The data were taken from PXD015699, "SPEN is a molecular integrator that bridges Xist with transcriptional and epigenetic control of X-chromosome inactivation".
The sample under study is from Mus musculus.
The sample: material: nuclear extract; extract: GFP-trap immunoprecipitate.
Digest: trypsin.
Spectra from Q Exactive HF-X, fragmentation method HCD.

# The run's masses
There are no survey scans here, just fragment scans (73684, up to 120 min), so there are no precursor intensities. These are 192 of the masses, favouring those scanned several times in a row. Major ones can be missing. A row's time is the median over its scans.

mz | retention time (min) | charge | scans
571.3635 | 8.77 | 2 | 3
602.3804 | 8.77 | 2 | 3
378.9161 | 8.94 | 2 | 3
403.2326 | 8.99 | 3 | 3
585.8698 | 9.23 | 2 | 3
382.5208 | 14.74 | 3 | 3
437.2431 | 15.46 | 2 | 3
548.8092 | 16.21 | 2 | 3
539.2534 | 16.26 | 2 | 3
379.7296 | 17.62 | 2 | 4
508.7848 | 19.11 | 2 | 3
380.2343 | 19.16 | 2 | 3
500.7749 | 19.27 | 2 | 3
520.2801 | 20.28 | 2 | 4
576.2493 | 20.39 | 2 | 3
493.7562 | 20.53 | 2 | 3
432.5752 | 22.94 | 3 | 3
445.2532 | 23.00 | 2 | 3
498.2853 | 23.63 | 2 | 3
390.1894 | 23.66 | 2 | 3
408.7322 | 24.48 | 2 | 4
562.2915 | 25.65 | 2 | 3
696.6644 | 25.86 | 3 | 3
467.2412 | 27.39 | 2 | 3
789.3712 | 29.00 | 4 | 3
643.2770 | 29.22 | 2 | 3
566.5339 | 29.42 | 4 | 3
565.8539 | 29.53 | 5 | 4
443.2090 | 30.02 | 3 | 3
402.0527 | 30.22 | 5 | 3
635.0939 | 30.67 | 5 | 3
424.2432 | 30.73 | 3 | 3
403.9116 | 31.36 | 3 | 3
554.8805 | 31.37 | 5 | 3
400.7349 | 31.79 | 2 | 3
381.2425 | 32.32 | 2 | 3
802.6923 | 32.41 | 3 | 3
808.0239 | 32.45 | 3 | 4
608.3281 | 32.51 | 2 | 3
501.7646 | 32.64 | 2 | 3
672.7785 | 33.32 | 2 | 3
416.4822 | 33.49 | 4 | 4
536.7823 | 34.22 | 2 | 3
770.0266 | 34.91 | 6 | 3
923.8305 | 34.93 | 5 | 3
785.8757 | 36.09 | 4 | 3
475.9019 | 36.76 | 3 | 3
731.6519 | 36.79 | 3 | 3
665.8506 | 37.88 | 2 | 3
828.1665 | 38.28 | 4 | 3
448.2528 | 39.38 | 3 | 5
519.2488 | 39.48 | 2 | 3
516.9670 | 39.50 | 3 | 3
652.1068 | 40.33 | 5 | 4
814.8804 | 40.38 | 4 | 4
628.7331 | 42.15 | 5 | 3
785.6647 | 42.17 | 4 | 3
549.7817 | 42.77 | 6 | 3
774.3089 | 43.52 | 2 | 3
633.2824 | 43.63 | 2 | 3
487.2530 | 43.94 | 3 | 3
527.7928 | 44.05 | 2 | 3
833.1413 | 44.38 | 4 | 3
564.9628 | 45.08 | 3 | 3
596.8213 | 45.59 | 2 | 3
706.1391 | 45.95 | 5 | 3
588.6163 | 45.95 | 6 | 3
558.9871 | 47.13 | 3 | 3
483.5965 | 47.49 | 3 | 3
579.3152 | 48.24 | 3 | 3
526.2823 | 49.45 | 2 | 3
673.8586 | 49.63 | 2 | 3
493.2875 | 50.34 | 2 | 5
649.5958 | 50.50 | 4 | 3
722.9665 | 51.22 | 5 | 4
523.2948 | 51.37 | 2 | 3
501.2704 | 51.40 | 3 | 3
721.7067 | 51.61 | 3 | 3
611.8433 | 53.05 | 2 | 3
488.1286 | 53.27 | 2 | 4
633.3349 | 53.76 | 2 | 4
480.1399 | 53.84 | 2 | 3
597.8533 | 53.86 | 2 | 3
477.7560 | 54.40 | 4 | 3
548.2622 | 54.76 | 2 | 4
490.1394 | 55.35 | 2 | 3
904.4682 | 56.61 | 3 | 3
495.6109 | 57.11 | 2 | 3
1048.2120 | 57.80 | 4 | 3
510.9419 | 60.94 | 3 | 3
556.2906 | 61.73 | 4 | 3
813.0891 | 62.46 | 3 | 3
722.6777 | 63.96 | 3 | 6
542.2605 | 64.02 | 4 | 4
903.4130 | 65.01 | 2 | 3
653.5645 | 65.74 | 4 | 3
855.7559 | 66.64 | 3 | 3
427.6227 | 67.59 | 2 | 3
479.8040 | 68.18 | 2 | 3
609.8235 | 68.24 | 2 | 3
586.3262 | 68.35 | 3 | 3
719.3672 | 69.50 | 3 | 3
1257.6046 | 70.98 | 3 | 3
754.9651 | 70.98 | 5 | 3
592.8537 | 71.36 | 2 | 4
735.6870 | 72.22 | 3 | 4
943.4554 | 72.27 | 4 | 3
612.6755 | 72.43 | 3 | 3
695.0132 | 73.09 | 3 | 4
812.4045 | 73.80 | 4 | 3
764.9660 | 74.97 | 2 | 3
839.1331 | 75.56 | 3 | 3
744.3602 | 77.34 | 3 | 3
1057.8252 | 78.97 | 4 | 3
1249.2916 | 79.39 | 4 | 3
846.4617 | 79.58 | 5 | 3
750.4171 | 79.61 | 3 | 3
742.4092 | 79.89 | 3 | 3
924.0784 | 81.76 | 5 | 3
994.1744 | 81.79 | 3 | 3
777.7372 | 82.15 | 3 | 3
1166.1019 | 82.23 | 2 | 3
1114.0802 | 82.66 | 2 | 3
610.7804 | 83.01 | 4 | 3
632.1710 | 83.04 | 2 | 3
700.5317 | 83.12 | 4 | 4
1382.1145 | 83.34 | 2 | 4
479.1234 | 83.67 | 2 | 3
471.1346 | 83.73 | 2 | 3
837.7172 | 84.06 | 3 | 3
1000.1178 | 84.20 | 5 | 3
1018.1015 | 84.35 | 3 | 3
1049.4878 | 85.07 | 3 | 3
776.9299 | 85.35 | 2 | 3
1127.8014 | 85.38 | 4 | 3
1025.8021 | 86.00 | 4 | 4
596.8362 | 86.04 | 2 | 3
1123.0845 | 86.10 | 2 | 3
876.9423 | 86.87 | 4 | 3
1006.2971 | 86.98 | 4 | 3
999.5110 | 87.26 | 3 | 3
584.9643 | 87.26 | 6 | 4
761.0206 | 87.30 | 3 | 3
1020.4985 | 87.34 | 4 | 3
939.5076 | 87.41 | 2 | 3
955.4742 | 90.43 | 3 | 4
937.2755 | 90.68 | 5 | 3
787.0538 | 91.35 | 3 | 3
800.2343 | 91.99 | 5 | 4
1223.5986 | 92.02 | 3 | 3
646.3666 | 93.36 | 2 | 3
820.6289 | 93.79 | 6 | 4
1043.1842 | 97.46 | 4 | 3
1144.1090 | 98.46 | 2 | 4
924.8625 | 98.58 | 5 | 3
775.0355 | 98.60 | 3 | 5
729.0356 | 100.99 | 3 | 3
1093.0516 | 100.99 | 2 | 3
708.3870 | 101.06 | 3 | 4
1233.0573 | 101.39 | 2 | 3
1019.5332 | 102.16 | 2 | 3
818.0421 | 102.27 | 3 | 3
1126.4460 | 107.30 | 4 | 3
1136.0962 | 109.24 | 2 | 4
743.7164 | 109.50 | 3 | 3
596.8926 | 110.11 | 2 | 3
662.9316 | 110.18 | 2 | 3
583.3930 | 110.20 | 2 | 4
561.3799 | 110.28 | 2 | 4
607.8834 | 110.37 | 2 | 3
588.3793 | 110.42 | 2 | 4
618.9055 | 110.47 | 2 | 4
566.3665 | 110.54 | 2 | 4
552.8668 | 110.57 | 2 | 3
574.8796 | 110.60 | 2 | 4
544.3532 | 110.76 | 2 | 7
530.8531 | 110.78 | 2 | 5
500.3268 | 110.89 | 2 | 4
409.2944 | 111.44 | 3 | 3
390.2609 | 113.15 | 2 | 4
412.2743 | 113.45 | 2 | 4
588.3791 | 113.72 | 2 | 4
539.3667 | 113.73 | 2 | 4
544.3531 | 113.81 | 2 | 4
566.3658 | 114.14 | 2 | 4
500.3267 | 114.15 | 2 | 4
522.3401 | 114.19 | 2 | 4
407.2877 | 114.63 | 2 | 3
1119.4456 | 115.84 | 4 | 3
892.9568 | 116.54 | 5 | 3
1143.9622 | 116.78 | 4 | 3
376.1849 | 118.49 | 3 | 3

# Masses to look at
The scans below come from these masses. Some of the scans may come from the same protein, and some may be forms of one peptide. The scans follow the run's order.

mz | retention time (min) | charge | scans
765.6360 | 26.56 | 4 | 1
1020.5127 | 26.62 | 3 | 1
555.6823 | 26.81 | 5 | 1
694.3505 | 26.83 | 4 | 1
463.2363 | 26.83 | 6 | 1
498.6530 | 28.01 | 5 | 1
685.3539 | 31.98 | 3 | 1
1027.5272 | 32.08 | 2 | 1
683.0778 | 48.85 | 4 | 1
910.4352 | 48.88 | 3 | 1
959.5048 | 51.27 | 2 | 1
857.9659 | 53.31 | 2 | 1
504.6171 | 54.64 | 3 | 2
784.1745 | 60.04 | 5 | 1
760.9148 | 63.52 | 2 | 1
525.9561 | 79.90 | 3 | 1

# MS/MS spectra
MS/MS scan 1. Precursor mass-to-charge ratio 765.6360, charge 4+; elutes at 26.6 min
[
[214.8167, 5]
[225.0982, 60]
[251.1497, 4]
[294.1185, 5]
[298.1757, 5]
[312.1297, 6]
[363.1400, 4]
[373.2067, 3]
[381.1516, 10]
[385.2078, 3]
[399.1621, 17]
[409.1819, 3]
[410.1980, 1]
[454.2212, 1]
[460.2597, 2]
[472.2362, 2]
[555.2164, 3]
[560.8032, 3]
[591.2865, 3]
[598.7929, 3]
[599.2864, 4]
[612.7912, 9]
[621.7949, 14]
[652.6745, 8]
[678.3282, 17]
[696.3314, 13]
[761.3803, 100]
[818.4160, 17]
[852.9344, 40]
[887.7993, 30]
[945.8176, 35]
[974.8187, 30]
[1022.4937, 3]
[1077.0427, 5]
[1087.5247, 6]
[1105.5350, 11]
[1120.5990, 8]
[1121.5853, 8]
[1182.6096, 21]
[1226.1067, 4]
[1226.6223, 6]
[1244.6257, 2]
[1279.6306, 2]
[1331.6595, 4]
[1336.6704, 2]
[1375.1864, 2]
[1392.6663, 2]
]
Fragment assignments:
y3 +RER 460.2597
y5 2+ +RE 373.2067
y15 2+ 852.9344
y19 2+ 1077.0427
y22 2+ +PGG 1182.6096
y23 2+ +S 1226.1067
y25 3+ +PL 887.7993
y27 3+ +SS 945.8176
y28 3+ +S 974.8187
b2 +HS 225.0982
b3 +S 312.1297
b4 +S 399.1621
b7 +PLS 696.3314
b10 2+ +PGG 454.2212
b12 +PT 1105.5350
b13 2+ +H 621.7949
b14 2+ +L 678.3282
y7-H2O 2+ 472.2362
b3-H2O 294.1185
b4-H2O 381.1516
b6-H2O 591.2865
b12-H2O 1087.5247
b13-H2O 2+ 612.7912
parent-NH3 4+ 761.3803
internal-HL 251.1497
internal-SPL 298.1757
internal-SSPL 385.2078
Match: HSSSPLSPGGPTHLAKPTATSSSERERER
P(correct): 0.90

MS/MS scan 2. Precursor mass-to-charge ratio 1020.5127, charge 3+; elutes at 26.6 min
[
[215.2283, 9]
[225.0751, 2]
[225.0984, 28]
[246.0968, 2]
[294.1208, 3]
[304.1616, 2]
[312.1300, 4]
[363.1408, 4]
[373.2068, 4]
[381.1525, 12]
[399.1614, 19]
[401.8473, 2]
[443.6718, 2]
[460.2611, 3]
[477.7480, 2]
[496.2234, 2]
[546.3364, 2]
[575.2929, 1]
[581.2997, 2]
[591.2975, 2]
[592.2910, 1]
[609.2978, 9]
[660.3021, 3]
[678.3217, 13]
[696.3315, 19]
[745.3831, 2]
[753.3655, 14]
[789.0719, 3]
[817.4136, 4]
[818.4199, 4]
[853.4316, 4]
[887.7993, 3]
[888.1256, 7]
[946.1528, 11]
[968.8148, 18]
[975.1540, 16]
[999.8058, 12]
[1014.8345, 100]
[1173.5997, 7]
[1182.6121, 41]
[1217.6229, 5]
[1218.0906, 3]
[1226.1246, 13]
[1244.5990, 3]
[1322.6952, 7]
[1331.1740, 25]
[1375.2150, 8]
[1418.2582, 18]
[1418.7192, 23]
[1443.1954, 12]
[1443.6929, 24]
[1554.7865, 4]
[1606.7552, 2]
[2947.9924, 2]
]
The same neutral mass as scan 1, in a different charge state and at about the same time. Recurring here: scan 1's b2, b3, b4, b7, y3, y5 2+, y22 2+ and y23 2+.
Fragment assignments:
y2 +ER 304.1616
y3 +R 460.2611
y5 2+ +RE 373.2068
y13 2+ 753.3655
y14 2+ +K 817.4136
y22 2+ 1182.6121
y23 2+ +S 1226.1246
y25 2+ +PL 1331.1740
b2 +HS 225.0984
b3 +S 312.1300
b4 +S 399.1614
b6 +PL 609.2978
b7 +S 696.3315
b16 1554.7865
b28 2+ 1443.1954
y22-H2O 2+ 1173.5997
b3-H2O 294.1208
b4-H2O 381.1525
b7-H2O 678.3217
a6 581.2997
parent-NH3 3+ 1014.8345
b28 2+ M+1 1443.6929
Match: HSSSPLSPGGPTHLAKPTATSSSERERER
P(correct): 0.90

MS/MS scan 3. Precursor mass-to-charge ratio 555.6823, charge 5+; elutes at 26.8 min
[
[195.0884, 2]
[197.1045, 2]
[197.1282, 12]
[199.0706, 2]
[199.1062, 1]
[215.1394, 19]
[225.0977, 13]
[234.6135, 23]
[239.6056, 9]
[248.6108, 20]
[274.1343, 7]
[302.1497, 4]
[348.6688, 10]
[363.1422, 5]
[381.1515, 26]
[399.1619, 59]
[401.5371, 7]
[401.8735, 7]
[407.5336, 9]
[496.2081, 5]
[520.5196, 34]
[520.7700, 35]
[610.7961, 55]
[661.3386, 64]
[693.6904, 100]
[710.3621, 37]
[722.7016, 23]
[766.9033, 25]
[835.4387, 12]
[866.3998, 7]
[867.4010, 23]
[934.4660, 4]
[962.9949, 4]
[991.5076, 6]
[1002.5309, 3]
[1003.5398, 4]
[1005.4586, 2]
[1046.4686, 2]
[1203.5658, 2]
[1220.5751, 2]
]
Relative to scan 1, this peptide measures about 285.14 Da lighter. Recurring here: that scan's b2 and b4. Shifted by that mass, divided by the ion's charge: scan 1's y15 2+ to 710.3621 (y13 2+ here).
Fragment assignments:
y4 3+ 197.1045
y11 1220.5751
y11 2+ 610.7961
y11 3+ 407.5336
y13 2+ +AK 710.3621
y14 2+ +L 766.9033
y15 2+ +H 835.4387
y19 2+ 991.5076
y19 3+ 661.3386
y20 3+ +P 693.6904
y21 3+ +S 722.7016
b2 +HS 225.0977
b4 +SS 399.1619
b5 2+ +P 248.6108
b7 2+ +LS 348.6688
b20 2+ 962.9949
y9-NH3 1005.4586
y11-NH3 1203.5658
b4-H2O 381.1515
b5-H2O 2+ 239.6056
internal-PT 199.1062
Match: HSSSPLSPGGPTHLAKPTATSSSERER
P(correct): 0.99

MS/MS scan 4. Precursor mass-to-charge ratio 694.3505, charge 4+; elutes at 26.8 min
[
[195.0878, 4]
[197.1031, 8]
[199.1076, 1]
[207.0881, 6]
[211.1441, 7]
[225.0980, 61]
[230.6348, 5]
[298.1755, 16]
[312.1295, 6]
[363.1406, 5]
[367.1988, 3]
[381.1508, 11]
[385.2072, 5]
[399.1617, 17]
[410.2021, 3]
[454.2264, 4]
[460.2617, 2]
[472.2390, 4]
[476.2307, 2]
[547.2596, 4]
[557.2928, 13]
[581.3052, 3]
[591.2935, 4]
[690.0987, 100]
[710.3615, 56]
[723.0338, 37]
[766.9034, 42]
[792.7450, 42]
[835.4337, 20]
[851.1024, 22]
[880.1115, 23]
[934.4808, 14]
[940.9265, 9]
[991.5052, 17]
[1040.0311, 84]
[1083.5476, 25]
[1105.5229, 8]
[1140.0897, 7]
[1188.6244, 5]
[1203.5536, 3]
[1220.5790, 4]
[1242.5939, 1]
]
The same neutral mass as scan 3, at another charge and at about the same time. Recurring here: that scan's b2, b4, y11, y13 2+, y14 2+, y15 2+ and y19 2+.
Fragment assignments:
y3 +RER 460.2617
y3 2+ 230.6348
y8 2+ 476.2307
y11 +PTA 1220.5790
y13 2+ +AK 710.3615
y14 2+ +L 766.9034
y15 2+ +H 835.4337
y15 3+ 557.2928
y17 2+ +PT 934.4808
y19 2+ +GG 991.5052
y20 2+ +P 1040.0311
y21 2+ +S 1083.5476
y22 2+ +L 1140.0897
y23 2+ +P 1188.6244
y23 3+ 792.7450
b2 +HS 225.0980
b3 +S 312.1295
b4 +S 399.1617
b12 1105.5229
b13 +H 1242.5939
y11-NH3 1203.5536
b2-H2O 207.0881
b4-H2O 381.1508
b6-H2O 591.2935
parent-NH3 4+ 690.0987
internal-PT 199.1076
internal-PL 211.1441
internal-SPL 298.1755
internal-SSPL 385.2072
internal-PGGPT 410.2021
internal-PGGPTH 547.2596
Match: HSSSPLSPGGPTHLAKPTATSSSERER
P(correct): 0.99

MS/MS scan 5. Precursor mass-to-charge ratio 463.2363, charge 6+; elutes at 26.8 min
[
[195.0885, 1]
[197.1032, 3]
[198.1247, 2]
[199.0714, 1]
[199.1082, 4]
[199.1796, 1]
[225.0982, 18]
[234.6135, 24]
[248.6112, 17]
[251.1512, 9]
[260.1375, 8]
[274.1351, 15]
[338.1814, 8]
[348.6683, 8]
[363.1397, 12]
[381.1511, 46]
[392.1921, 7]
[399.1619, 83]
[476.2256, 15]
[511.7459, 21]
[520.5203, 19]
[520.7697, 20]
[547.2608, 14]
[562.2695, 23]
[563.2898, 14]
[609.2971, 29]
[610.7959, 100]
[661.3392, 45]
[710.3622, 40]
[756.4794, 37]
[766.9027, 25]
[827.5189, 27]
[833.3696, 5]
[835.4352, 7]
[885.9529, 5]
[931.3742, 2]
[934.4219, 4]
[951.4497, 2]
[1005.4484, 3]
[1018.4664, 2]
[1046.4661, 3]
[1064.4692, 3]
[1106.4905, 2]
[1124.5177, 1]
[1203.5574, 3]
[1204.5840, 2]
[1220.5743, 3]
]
Same neutral mass as scan 3, in a different charge state and at about the same time. Recurring here: that scan's b7 2+, y4 3+, y11, y11 2+, y13 2+, y14 2+, y15 2+ and y19 3+.
Fragment assignments:
y4 3+ 197.1032
y8 951.4497
y8 2+ 476.2256
y9 2+ +A 511.7459
y10 2+ +T 562.2695
y11 +P 1220.5743
y11 2+ 610.7959
y13 2+ +AK 710.3622
y14 2+ +L 766.9027
y15 2+ +H 835.4352
y16 2+ +T 885.9529
y19 3+ +GGP 661.3392
b2 +HS 225.0982
b4 +SS 399.1619
b5 2+ +P 248.6112
b6 +L 609.2971
b7 2+ +S 348.6683
y7-NH3 833.3696
y8-NH3 934.4219
y9-NH3 1005.4484
y11-NH3 1203.5574
b4-H2O 381.1511
internal-PT 199.1082
internal-HL 251.1512
internal-PGGPTH 547.2608
Match: HSSSPLSPGGPTHLAKPTATSSSERER
P(correct): 0.99

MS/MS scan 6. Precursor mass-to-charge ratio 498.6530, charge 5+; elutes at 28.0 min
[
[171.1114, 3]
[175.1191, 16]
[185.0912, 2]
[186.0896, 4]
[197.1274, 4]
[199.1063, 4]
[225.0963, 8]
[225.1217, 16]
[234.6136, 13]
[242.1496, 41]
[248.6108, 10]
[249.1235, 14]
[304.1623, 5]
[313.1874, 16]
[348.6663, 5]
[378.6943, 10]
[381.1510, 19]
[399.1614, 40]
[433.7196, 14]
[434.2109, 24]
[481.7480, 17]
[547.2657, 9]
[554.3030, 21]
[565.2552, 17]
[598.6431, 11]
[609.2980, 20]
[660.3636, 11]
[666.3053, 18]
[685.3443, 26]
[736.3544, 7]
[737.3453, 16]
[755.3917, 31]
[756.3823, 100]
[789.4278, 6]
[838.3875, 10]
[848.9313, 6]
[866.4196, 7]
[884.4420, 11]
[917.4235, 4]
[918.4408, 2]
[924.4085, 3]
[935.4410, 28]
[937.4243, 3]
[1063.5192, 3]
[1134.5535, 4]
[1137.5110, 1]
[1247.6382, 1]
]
Compared with scan 4, the neutral mass is about 285.14 Da lighter. Recurring here: scan 4's b2 and b4. Moved by the same mass, divided by the ion's charge: that scan's y3 to 175.1191 (y1 here), y11 to 935.4410 (y9 here), y19 2+ to 848.9313 (y17 2+ here).
Fragment assignments:
y1 +R 175.1191
y2 +E 304.1623
y5 +SSS 565.2552
y6 +T 666.3053
y7 +A 737.3453
y8 +T 838.3875
y9 +P 935.4410
y10 +K 1063.5192
y12 +LA 1247.6382
y17 2+ 848.9313
y18 3+ +P 598.6431
b2 +HS 225.0963
b4 +SS 399.1614
b5 2+ +P 248.6108
b6 +L 609.2980
b7 2+ +S 348.6663
y9-H2O 917.4235
b4-H2O 381.1510
Match: HSSSPLSPGGPTHLAKPTATSSSER
P(correct): 0.99
Likely co-fragmented peptide: LQAMHLER, 2+, precursor 499.27. Ions: b2 242.1496, b3 313.1874, y4 554.3030, y5 685.3443, y6 756.3823, y7 884.4420

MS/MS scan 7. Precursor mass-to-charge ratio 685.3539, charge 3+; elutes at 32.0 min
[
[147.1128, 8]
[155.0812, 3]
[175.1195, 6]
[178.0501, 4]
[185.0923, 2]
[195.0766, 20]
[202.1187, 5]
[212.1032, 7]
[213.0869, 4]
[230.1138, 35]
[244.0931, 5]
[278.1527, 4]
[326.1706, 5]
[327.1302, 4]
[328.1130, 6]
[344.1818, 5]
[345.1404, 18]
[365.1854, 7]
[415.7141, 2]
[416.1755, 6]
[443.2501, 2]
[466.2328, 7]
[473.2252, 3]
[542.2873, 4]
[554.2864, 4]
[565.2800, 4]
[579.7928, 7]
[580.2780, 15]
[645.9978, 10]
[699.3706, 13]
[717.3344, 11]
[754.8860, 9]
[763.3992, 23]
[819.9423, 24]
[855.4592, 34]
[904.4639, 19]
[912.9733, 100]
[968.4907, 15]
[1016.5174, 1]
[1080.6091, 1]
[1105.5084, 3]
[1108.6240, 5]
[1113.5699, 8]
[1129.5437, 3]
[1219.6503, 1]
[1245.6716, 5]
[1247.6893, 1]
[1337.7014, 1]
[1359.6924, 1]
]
Fragment assignments:
y1 +K 147.1128
y2 +M 278.1527
y3 +S 365.1854
y4 +T 466.2328
y5 +N 580.2780
y6 +H 717.3344
y7 2+ +L 415.7141
y9 +SV 1016.5174
y10 +P 1113.5699
y12 2+ +QR 699.3706
y13 2+ +Q 763.3992
y14 2+ +L 819.9423
y15 2+ +A 855.4592
y16 2+ +D 912.9733
b2 +TQ 230.1138
b3 +D 345.1404
b4 +A 416.1755
y13-NH3 2+ 754.8860
y16-NH3 2+ 904.4639
y17-NH3 2+ 968.4907
b2-H2O 212.1032
b2-NH3 213.0869
b3-H2O 327.1302
b3-NH3 328.1130
b10-H2O 2+ 554.2864
a2 202.1187
internal-PS 185.0923
internal-QD 244.0931
Match: TQDALQQRPSVLHNTSMK
P(correct): 0.99

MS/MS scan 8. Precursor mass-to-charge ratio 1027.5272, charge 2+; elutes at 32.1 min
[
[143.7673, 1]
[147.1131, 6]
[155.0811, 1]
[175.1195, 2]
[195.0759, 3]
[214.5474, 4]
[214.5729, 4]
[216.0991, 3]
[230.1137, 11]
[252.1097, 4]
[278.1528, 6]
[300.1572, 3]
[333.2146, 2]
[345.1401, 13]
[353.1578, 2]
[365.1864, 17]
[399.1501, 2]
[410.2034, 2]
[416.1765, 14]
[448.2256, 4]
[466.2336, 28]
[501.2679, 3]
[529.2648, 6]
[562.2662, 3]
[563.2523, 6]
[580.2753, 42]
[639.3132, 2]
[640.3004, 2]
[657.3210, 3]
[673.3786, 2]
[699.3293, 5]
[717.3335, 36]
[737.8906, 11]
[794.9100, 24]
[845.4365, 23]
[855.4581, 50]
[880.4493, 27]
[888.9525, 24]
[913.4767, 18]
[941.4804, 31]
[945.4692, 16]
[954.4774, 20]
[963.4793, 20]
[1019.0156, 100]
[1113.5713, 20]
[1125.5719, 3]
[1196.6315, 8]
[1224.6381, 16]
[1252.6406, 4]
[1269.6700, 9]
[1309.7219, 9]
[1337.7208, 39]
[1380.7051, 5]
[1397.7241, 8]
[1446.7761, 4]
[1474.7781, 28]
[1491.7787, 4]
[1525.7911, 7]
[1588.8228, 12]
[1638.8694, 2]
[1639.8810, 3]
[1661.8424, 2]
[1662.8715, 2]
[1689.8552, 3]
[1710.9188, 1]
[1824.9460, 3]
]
Same neutral mass as scan 7, at another charge and at about the same time. Shared peaks include scan 7's y1, y2, y3, y4, y5, y6, y10 and y15 2+.
Fragment assignments:
y1 +K 147.1131
y2 +M 278.1528
y3 +S 365.1864
y4 +T 466.2336
y5 +N 580.2753
y6 +H 717.3335
y10 1113.5713
y11 +R 1269.6700
y12 +Q 1397.7241
y13 +Q 1525.7911
y14 +L 1638.8694
y15 2+ +A 855.4581
y16 +D 1824.9460
b2 +TQ 230.1137
b3 +D 345.1401
b4 +A 416.1765
b5 +L 529.2648
b6 +Q 657.3210
b8 +QR 941.4804
b10 +PS 1125.5719
b11 +V 1224.6381
b12 +L 1337.7208
b13 +H 1474.7781
b13 2+ 737.8906
b14 +N 1588.8228
b14 2+ 794.9100
b15 +T 1689.8552
b15 2+ 845.4365
b16 2+ +S 888.9525
b17 2+ +M 954.4774
y4-H2O 448.2256
y5-H2O 562.2662
y5-NH3 563.2523
y6-H2O 699.3293
y11-NH3 1252.6406
y12-NH3 1380.7051
b4-NH3 399.1501
b6-H2O 639.3132
b6-NH3 640.3004
b16-NH3 2+ 880.4493
b17-H2O 2+ 945.4692
a5 501.2679
a11 1196.6315
a12 1309.7219
a13 1446.7761
parent-NH3 2+ 1019.0156
internal-NT 216.0991
internal-HN 252.1097
internal-DAL 300.1572
internal-HNT 353.1578
y14 M+1 1639.8810
Match: TQDALQQRPSVLHNTSMK
P(correct): 0.99

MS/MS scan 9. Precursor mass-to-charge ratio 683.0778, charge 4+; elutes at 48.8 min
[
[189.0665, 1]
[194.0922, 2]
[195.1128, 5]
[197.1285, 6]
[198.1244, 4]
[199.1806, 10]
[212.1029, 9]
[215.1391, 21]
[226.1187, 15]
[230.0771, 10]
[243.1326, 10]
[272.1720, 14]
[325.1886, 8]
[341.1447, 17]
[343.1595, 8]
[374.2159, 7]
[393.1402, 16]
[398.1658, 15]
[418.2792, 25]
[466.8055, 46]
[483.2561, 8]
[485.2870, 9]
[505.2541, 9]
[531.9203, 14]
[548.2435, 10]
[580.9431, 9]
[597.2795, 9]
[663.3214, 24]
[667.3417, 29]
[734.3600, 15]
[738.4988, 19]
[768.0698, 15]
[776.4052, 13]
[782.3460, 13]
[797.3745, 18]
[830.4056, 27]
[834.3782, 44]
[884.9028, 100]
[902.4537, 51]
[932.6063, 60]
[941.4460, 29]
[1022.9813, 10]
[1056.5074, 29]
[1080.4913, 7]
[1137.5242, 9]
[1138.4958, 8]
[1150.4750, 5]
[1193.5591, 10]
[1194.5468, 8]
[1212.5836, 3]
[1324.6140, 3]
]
Fragment assignments:
y3 +AQR 374.2159
y4 +M 505.2541
y6 +SA 663.3214
y7 +A 734.3600
y10 +HNA 1056.5074
y11 +H 1193.5591
y11 2+ 597.2795
y12 +M 1324.6140
y15 2+ +SQQ 834.3782
y16 2+ +T 884.9028
y17 2+ +I 941.4460
y18 2+ +Y 1022.9813
y19 2+ +D 1080.4913
y20 2+ +N 1137.5242
y14-NH3 2+ 782.3460
b2-H2O 212.1029
b3-H2O 325.1886
b6-H2O 667.3417
b7-H2O 830.4056
internal-TI-H2O 197.1285
internal-TI 215.1391
internal-ND 230.0771
internal-IND 343.1595
internal-NDY 393.1402
Match: QTIINDYITSQQMHHNAASAMAQR
P(correct): 0.99

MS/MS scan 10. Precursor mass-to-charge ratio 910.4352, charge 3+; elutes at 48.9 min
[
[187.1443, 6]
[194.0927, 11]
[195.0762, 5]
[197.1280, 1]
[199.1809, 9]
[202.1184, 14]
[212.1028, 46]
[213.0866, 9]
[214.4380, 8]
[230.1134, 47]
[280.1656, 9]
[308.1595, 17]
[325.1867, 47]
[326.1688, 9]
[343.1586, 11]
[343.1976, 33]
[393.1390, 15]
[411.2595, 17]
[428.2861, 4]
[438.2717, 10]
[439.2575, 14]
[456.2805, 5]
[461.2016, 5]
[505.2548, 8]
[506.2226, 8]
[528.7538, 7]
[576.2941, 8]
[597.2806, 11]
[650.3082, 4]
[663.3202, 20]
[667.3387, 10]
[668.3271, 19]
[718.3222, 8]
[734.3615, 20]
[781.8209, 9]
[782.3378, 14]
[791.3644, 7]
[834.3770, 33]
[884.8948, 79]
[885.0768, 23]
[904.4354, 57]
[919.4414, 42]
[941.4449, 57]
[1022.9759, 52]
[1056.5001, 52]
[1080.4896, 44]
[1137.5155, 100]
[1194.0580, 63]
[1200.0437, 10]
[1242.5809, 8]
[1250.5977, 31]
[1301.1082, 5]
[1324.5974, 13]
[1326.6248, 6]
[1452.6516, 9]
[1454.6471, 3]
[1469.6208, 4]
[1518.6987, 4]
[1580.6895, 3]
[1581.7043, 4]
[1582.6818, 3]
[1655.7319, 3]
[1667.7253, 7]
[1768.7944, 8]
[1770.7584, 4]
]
The same neutral mass as scan 9, at another charge and at about the same time. The peaks in common include scan 9's y11 2+, y12, y15 2+, y16 2+, y17 2+, y18 2+, y19 2+ and y20 2+.
Fragment assignments:
y4 505.2548
y5 +A 576.2941
y6 +S 663.3202
y7 +A 734.3615
y9 +NA 919.4414
y10 +H 1056.5001
y10 2+ 528.7538
y11 2+ +H 597.2806
y12 +M 1324.5974
y13 +Q 1452.6516
y15 2+ +SQ 834.3770
y16 +T 1768.7944
y16 2+ 884.8948
y17 2+ +I 941.4449
y18 2+ +Y 1022.9759
y19 2+ +D 1080.4896
y20 2+ +N 1137.5155
y21 2+ +I 1194.0580
y22 2+ +I 1250.5977
y23 2+ +T 1301.1082
b2 +QT 230.1134
b3 +I 343.1976
b4 +I 456.2805
y13-NH3 2+ 718.3222
b2-H2O 212.1028
b2-NH3 213.0866
b3-H2O 325.1867
b3-NH3 326.1688
b4-H2O 438.2717
b4-NH3 439.2575
b6-H2O 667.3387
b6-NH3 668.3271
a2 202.1184
a4 428.2861
parent-H2O 3+ 904.4354
internal-IND 343.1586
internal-NDY 393.1390
internal-INDY 506.2226
Match: QTIINDYITSQQMHHNAASAMAQR
P(correct): 0.99

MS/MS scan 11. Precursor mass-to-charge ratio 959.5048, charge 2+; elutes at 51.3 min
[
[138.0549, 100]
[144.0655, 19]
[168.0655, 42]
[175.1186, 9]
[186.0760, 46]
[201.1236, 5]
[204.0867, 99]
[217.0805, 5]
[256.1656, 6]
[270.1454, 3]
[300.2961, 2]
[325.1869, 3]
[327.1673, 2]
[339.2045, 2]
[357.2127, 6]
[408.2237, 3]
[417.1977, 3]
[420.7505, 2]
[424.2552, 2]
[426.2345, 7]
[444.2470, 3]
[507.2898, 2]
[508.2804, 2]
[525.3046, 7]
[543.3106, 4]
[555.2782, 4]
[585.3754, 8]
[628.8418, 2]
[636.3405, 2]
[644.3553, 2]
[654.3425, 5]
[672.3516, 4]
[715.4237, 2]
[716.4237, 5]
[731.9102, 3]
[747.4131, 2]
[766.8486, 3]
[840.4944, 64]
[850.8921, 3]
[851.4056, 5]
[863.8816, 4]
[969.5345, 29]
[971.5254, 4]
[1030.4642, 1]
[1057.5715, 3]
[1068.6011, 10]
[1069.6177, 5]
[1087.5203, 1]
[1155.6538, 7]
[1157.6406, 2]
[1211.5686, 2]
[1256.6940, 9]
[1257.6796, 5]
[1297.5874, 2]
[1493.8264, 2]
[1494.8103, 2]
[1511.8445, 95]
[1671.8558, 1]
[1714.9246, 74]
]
Fragment assignments:
y1 +R 175.1186
y5 585.3754
y8 +PGT 840.4944
y8 2+ 420.7505
y9 +E 969.5345
y10 +V 1068.6011
y11 +S 1155.6538
y12 +T 1256.6940
y12 2+ 628.8418
b3 +GVV 256.1656
b4 +T 357.2127
b5 +S 444.2470
b6 +V 543.3106
b7 +E 672.3516
b4-H2O 339.2045
b5-H2O 426.2345
b6-H2O 525.3046
b7-H2O 654.3425
HexNAc fragment oxonium 138.0549
HexNAc fragment oxonium 144.0655
HexNAc-2H2O oxonium 168.0655
HexNAc-H2O oxonium 186.0760
HexNAc oxonium 204.0867
Y0 1511.8445
Y1 1714.9246
internal-VT 201.1236
internal-TSVE 417.1977
Match: GVVTSVEPGTPTVLR, carrying O-linked sugar of composition HexNAc2 (+406.159 Da) at an undetermined site
P(correct): 0.90

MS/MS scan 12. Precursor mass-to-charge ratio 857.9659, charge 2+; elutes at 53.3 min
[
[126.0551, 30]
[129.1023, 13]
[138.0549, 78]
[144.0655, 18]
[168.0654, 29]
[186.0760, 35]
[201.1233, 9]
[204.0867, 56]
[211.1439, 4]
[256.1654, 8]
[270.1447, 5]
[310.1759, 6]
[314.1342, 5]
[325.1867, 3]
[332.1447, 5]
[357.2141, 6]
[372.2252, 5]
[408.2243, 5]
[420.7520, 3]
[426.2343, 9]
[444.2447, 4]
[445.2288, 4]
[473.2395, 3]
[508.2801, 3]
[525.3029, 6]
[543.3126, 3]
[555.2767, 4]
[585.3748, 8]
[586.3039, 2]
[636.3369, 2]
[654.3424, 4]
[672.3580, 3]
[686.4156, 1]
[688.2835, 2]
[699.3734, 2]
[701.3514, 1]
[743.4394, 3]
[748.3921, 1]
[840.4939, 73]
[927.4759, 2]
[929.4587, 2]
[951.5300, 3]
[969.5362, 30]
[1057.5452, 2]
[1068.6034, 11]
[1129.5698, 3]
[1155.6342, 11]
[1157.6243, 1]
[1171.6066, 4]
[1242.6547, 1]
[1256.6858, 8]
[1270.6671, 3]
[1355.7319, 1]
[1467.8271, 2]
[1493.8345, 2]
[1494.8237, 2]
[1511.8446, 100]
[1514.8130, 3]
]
Fragment assignments:
y5 585.3748
y6 +T 686.4156
y7 +G 743.4394
y7 2+ 372.2252
y8 +P 840.4939
y8 2+ 420.7520
y9 +E 969.5362
y10 +V 1068.6034
y11 +S 1155.6342
y12 +T 1256.6858
b3 +GVV 256.1654
b4 +T 357.2141
b5 +S 444.2447
b6 +V 543.3126
b7 +E 672.3580
b10 +PGT 927.4759
y9-H2O 951.5300
b5-H2O 426.2343
b6-H2O 525.3029
b7-H2O 654.3424
a2 129.1023
HexNAc fragment oxonium 138.0549
HexNAc fragment oxonium 144.0655
HexNAc-2H2O oxonium 168.0654
HexNAc-H2O oxonium 186.0760
HexNAc oxonium 204.0867
Y0 1511.8446
internal-VT 201.1233
Match: GVVTSVEPGTPTVLR plus O-linked sugar of composition HexNAc1 (+203.079 Da), site not determined
P(correct): 0.90

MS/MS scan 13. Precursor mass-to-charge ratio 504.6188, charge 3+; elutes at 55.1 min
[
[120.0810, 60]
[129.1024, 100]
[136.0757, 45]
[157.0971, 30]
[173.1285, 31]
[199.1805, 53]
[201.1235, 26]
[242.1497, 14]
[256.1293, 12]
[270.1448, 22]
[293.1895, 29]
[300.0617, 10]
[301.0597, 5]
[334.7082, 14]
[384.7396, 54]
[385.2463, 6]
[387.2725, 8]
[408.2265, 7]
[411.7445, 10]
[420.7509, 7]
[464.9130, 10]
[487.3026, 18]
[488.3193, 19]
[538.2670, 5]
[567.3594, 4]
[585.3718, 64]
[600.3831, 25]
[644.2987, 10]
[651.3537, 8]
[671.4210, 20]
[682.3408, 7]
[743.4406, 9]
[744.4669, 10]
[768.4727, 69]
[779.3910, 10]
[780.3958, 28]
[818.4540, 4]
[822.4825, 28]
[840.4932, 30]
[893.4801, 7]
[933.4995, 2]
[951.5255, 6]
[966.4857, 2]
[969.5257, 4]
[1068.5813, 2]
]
Fragment assignments:
y3 +VLR 387.2725
y4 +T 488.3193
y5 +P 585.3718
y5 2+ 293.1895
y7 +GT 743.4406
y8 +P 840.4932
y8 2+ 420.7509
b2 +GV 157.0971
y5-H2O 567.3594
y6-H2O 2+ 334.7082
y8-H2O 822.4825
y8-H2O 2+ 411.7445
y9-H2O 951.5255
a2 129.1024
internal-PGT 256.1293
Match: GVVTSVEPGTPTVLR
P(correct): 0.99

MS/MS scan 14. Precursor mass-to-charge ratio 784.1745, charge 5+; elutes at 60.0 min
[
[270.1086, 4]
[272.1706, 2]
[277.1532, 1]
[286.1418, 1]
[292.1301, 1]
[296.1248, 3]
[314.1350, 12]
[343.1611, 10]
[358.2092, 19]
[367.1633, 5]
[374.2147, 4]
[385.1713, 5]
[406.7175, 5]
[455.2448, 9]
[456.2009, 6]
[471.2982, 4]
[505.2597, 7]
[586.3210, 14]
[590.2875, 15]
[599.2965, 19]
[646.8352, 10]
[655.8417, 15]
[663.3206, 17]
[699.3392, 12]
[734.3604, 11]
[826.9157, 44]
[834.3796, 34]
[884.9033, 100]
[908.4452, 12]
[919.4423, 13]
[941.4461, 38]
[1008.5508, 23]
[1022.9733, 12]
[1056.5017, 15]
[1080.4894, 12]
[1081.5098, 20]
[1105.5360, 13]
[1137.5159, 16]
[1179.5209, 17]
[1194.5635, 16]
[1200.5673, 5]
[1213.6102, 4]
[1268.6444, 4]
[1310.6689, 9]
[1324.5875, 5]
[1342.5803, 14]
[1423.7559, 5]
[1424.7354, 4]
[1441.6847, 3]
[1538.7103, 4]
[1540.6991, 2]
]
Compared with scan 10, the neutral mass is about 1187.55 Da heavier. Recurring here: scan 10's y10, y12, y15 2+, y16 2+, y17 2+, y18 2+, y19 2+ and y20 2+.
Fragment assignments:
y3 +AQR 374.2147
y4 +M 505.2597
y6 +SA 663.3206
y7 +A 734.3604
y9 +NA 919.4423
y10 +H 1056.5017
y12 +MH 1324.5875
y15 2+ +SQQ 834.3796
y16 2+ +T 884.9033
y17 2+ +I 941.4461
y18 2+ +Y 1022.9733
y19 2+ +D 1080.4894
y20 2+ +N 1137.5159
y32 3+ 1200.5673
internal-YI 277.1532
internal-PDT-H2O 296.1248
internal-PDT 314.1350
internal-IND 343.1611
internal-PDTA 385.1713
Match: GYPDTAALENRQTIINDYITSQQMHHNAASAMAQR
P(correct): 0.90

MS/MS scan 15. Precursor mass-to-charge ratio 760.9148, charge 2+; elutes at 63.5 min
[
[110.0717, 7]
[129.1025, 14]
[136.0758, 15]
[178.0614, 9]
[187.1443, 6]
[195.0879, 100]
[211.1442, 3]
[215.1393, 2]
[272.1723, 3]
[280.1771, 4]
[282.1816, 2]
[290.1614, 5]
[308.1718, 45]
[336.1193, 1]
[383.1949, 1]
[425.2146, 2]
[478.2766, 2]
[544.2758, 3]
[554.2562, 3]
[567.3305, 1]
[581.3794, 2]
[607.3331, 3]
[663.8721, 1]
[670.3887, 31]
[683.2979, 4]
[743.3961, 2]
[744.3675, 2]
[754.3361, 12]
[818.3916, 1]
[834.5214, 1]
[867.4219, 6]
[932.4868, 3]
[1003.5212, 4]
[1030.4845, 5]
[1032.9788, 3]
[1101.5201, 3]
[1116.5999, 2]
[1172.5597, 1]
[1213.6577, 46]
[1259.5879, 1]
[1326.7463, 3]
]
Fragment assignments:
y2 +PR 272.1723
y6 670.3887
y8 +FD 932.4868
y9 +A 1003.5212
y10 +L 1116.5999
y11 +P 1213.6577
y11 2+ 607.3331
y12 +I 1326.7463
y12 2+ 663.8721
b2 +GH 195.0879
b3 +I 308.1718
b3-H2O 290.1614
a3 280.1771
internal-IP 211.1442
internal-PLA 282.1816
internal-PLAFD 544.2758
immonium H 110.0717
Match: GHIPLAFDPTSIPR
P(correct): 0.99
Likely co-fragmented peptide: IIKPTLTQESAAYIAEEYSR, 3+, precursor 761.73. Ions: y3 425.2146, y4 554.2562, y5 683.2979, y6 754.3361, y7 867.4219, y8 1030.4845, y9 1101.5201, y10 1172.5597, y11 1259.5879

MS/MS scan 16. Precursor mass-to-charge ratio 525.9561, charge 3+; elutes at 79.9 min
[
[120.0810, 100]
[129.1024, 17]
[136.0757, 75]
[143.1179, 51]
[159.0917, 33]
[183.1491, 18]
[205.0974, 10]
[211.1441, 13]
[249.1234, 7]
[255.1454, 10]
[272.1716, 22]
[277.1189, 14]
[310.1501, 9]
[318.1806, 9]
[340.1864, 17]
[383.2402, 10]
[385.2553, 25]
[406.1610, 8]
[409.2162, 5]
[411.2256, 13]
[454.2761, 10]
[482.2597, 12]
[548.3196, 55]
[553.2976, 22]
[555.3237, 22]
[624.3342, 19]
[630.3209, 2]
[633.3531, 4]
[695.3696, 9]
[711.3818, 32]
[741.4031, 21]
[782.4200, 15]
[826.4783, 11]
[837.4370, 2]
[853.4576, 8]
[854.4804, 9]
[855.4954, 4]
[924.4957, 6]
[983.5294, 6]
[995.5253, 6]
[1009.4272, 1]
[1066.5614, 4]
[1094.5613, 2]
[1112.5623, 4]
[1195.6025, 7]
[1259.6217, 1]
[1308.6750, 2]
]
Fragment assignments:
y2 +PR 272.1716
y3 +L 385.2553
y4 +Y 548.3196
y5 +Y 711.3818
y6 +A 782.4200
y7 +A 853.4576
y8 +A 924.4957
y9 +A 995.5253
y10 +A 1066.5614
y11 +E 1195.6025
y2-NH3 255.1454
a2 143.1179
internal-IP-CO 183.1491
internal-IP 211.1441
internal-PLE 340.1864
internal-PLEA 411.2256
internal-PLEAA 482.2597
internal-PLEAAA 553.2976
immonium Y 136.0757
Match: GIPLEAAAAAYYLPR
P(correct): 0.99
Likely co-fragmented peptide: FGLFEELWTAHVK, 3+, precursor 526.28. Ions: b2 205.0974, b3 318.1806, y3 383.2402, y4 454.2761, y5 555.3237, y6 741.4031, y8 983.5294

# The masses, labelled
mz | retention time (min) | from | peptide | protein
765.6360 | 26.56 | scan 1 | HSSSPLSPGGPTHLAKPTATSSSERERER | Ncor2
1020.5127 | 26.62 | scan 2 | HSSSPLSPGGPTHLAKPTATSSSERERER | Ncor2
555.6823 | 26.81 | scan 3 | HSSSPLSPGGPTHLAKPTATSSSERER | Ncor2
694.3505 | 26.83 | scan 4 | HSSSPLSPGGPTHLAKPTATSSSERER | Ncor2
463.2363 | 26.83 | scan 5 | HSSSPLSPGGPTHLAKPTATSSSERER | Ncor2
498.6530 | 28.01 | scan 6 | HSSSPLSPGGPTHLAKPTATSSSER | Ncor2
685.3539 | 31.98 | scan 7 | TQDALQQRPSVLHNTSMK | Ncor2
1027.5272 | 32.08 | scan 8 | TQDALQQRPSVLHNTSMK | Ncor2
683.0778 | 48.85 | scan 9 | QTIINDYITSQQMHHNAASAMAQR | Ncor2
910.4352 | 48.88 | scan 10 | QTIINDYITSQQMHHNAASAMAQR | Ncor2
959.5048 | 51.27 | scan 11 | GVVTSVEPGTPTVLR with O-linked sugar of composition HexNAc2 (+406.159 Da) (unlocalised) | Ncor2
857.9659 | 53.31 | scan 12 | GVVTSVEPGTPTVLR with O-linked sugar of composition HexNAc1 (+203.079 Da) (unlocalised) | Ncor2
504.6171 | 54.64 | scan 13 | GVVTSVEPGTPTVLR | Ncor2
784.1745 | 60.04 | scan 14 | GYPDTAALENRQTIINDYITSQQMHHNAASAMAQR | Ncor2
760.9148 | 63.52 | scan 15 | GHIPLAFDPTSIPR | Ncor2
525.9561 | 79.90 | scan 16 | GIPLEAAAAAYYLPR | Ncor2

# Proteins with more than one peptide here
- Scans 1, 2, 3, 4, 5, 6, 7, 8, 9, 10, 11, 12, 13, 14, 15 and 16: 9 peptides of Nuclear receptor corepressor 2 (Ncor2, Q9WU42). These scans cover residues 1596-1624, 1643-1677, 1743-1771 and 1822-1854 of its 2472 residues.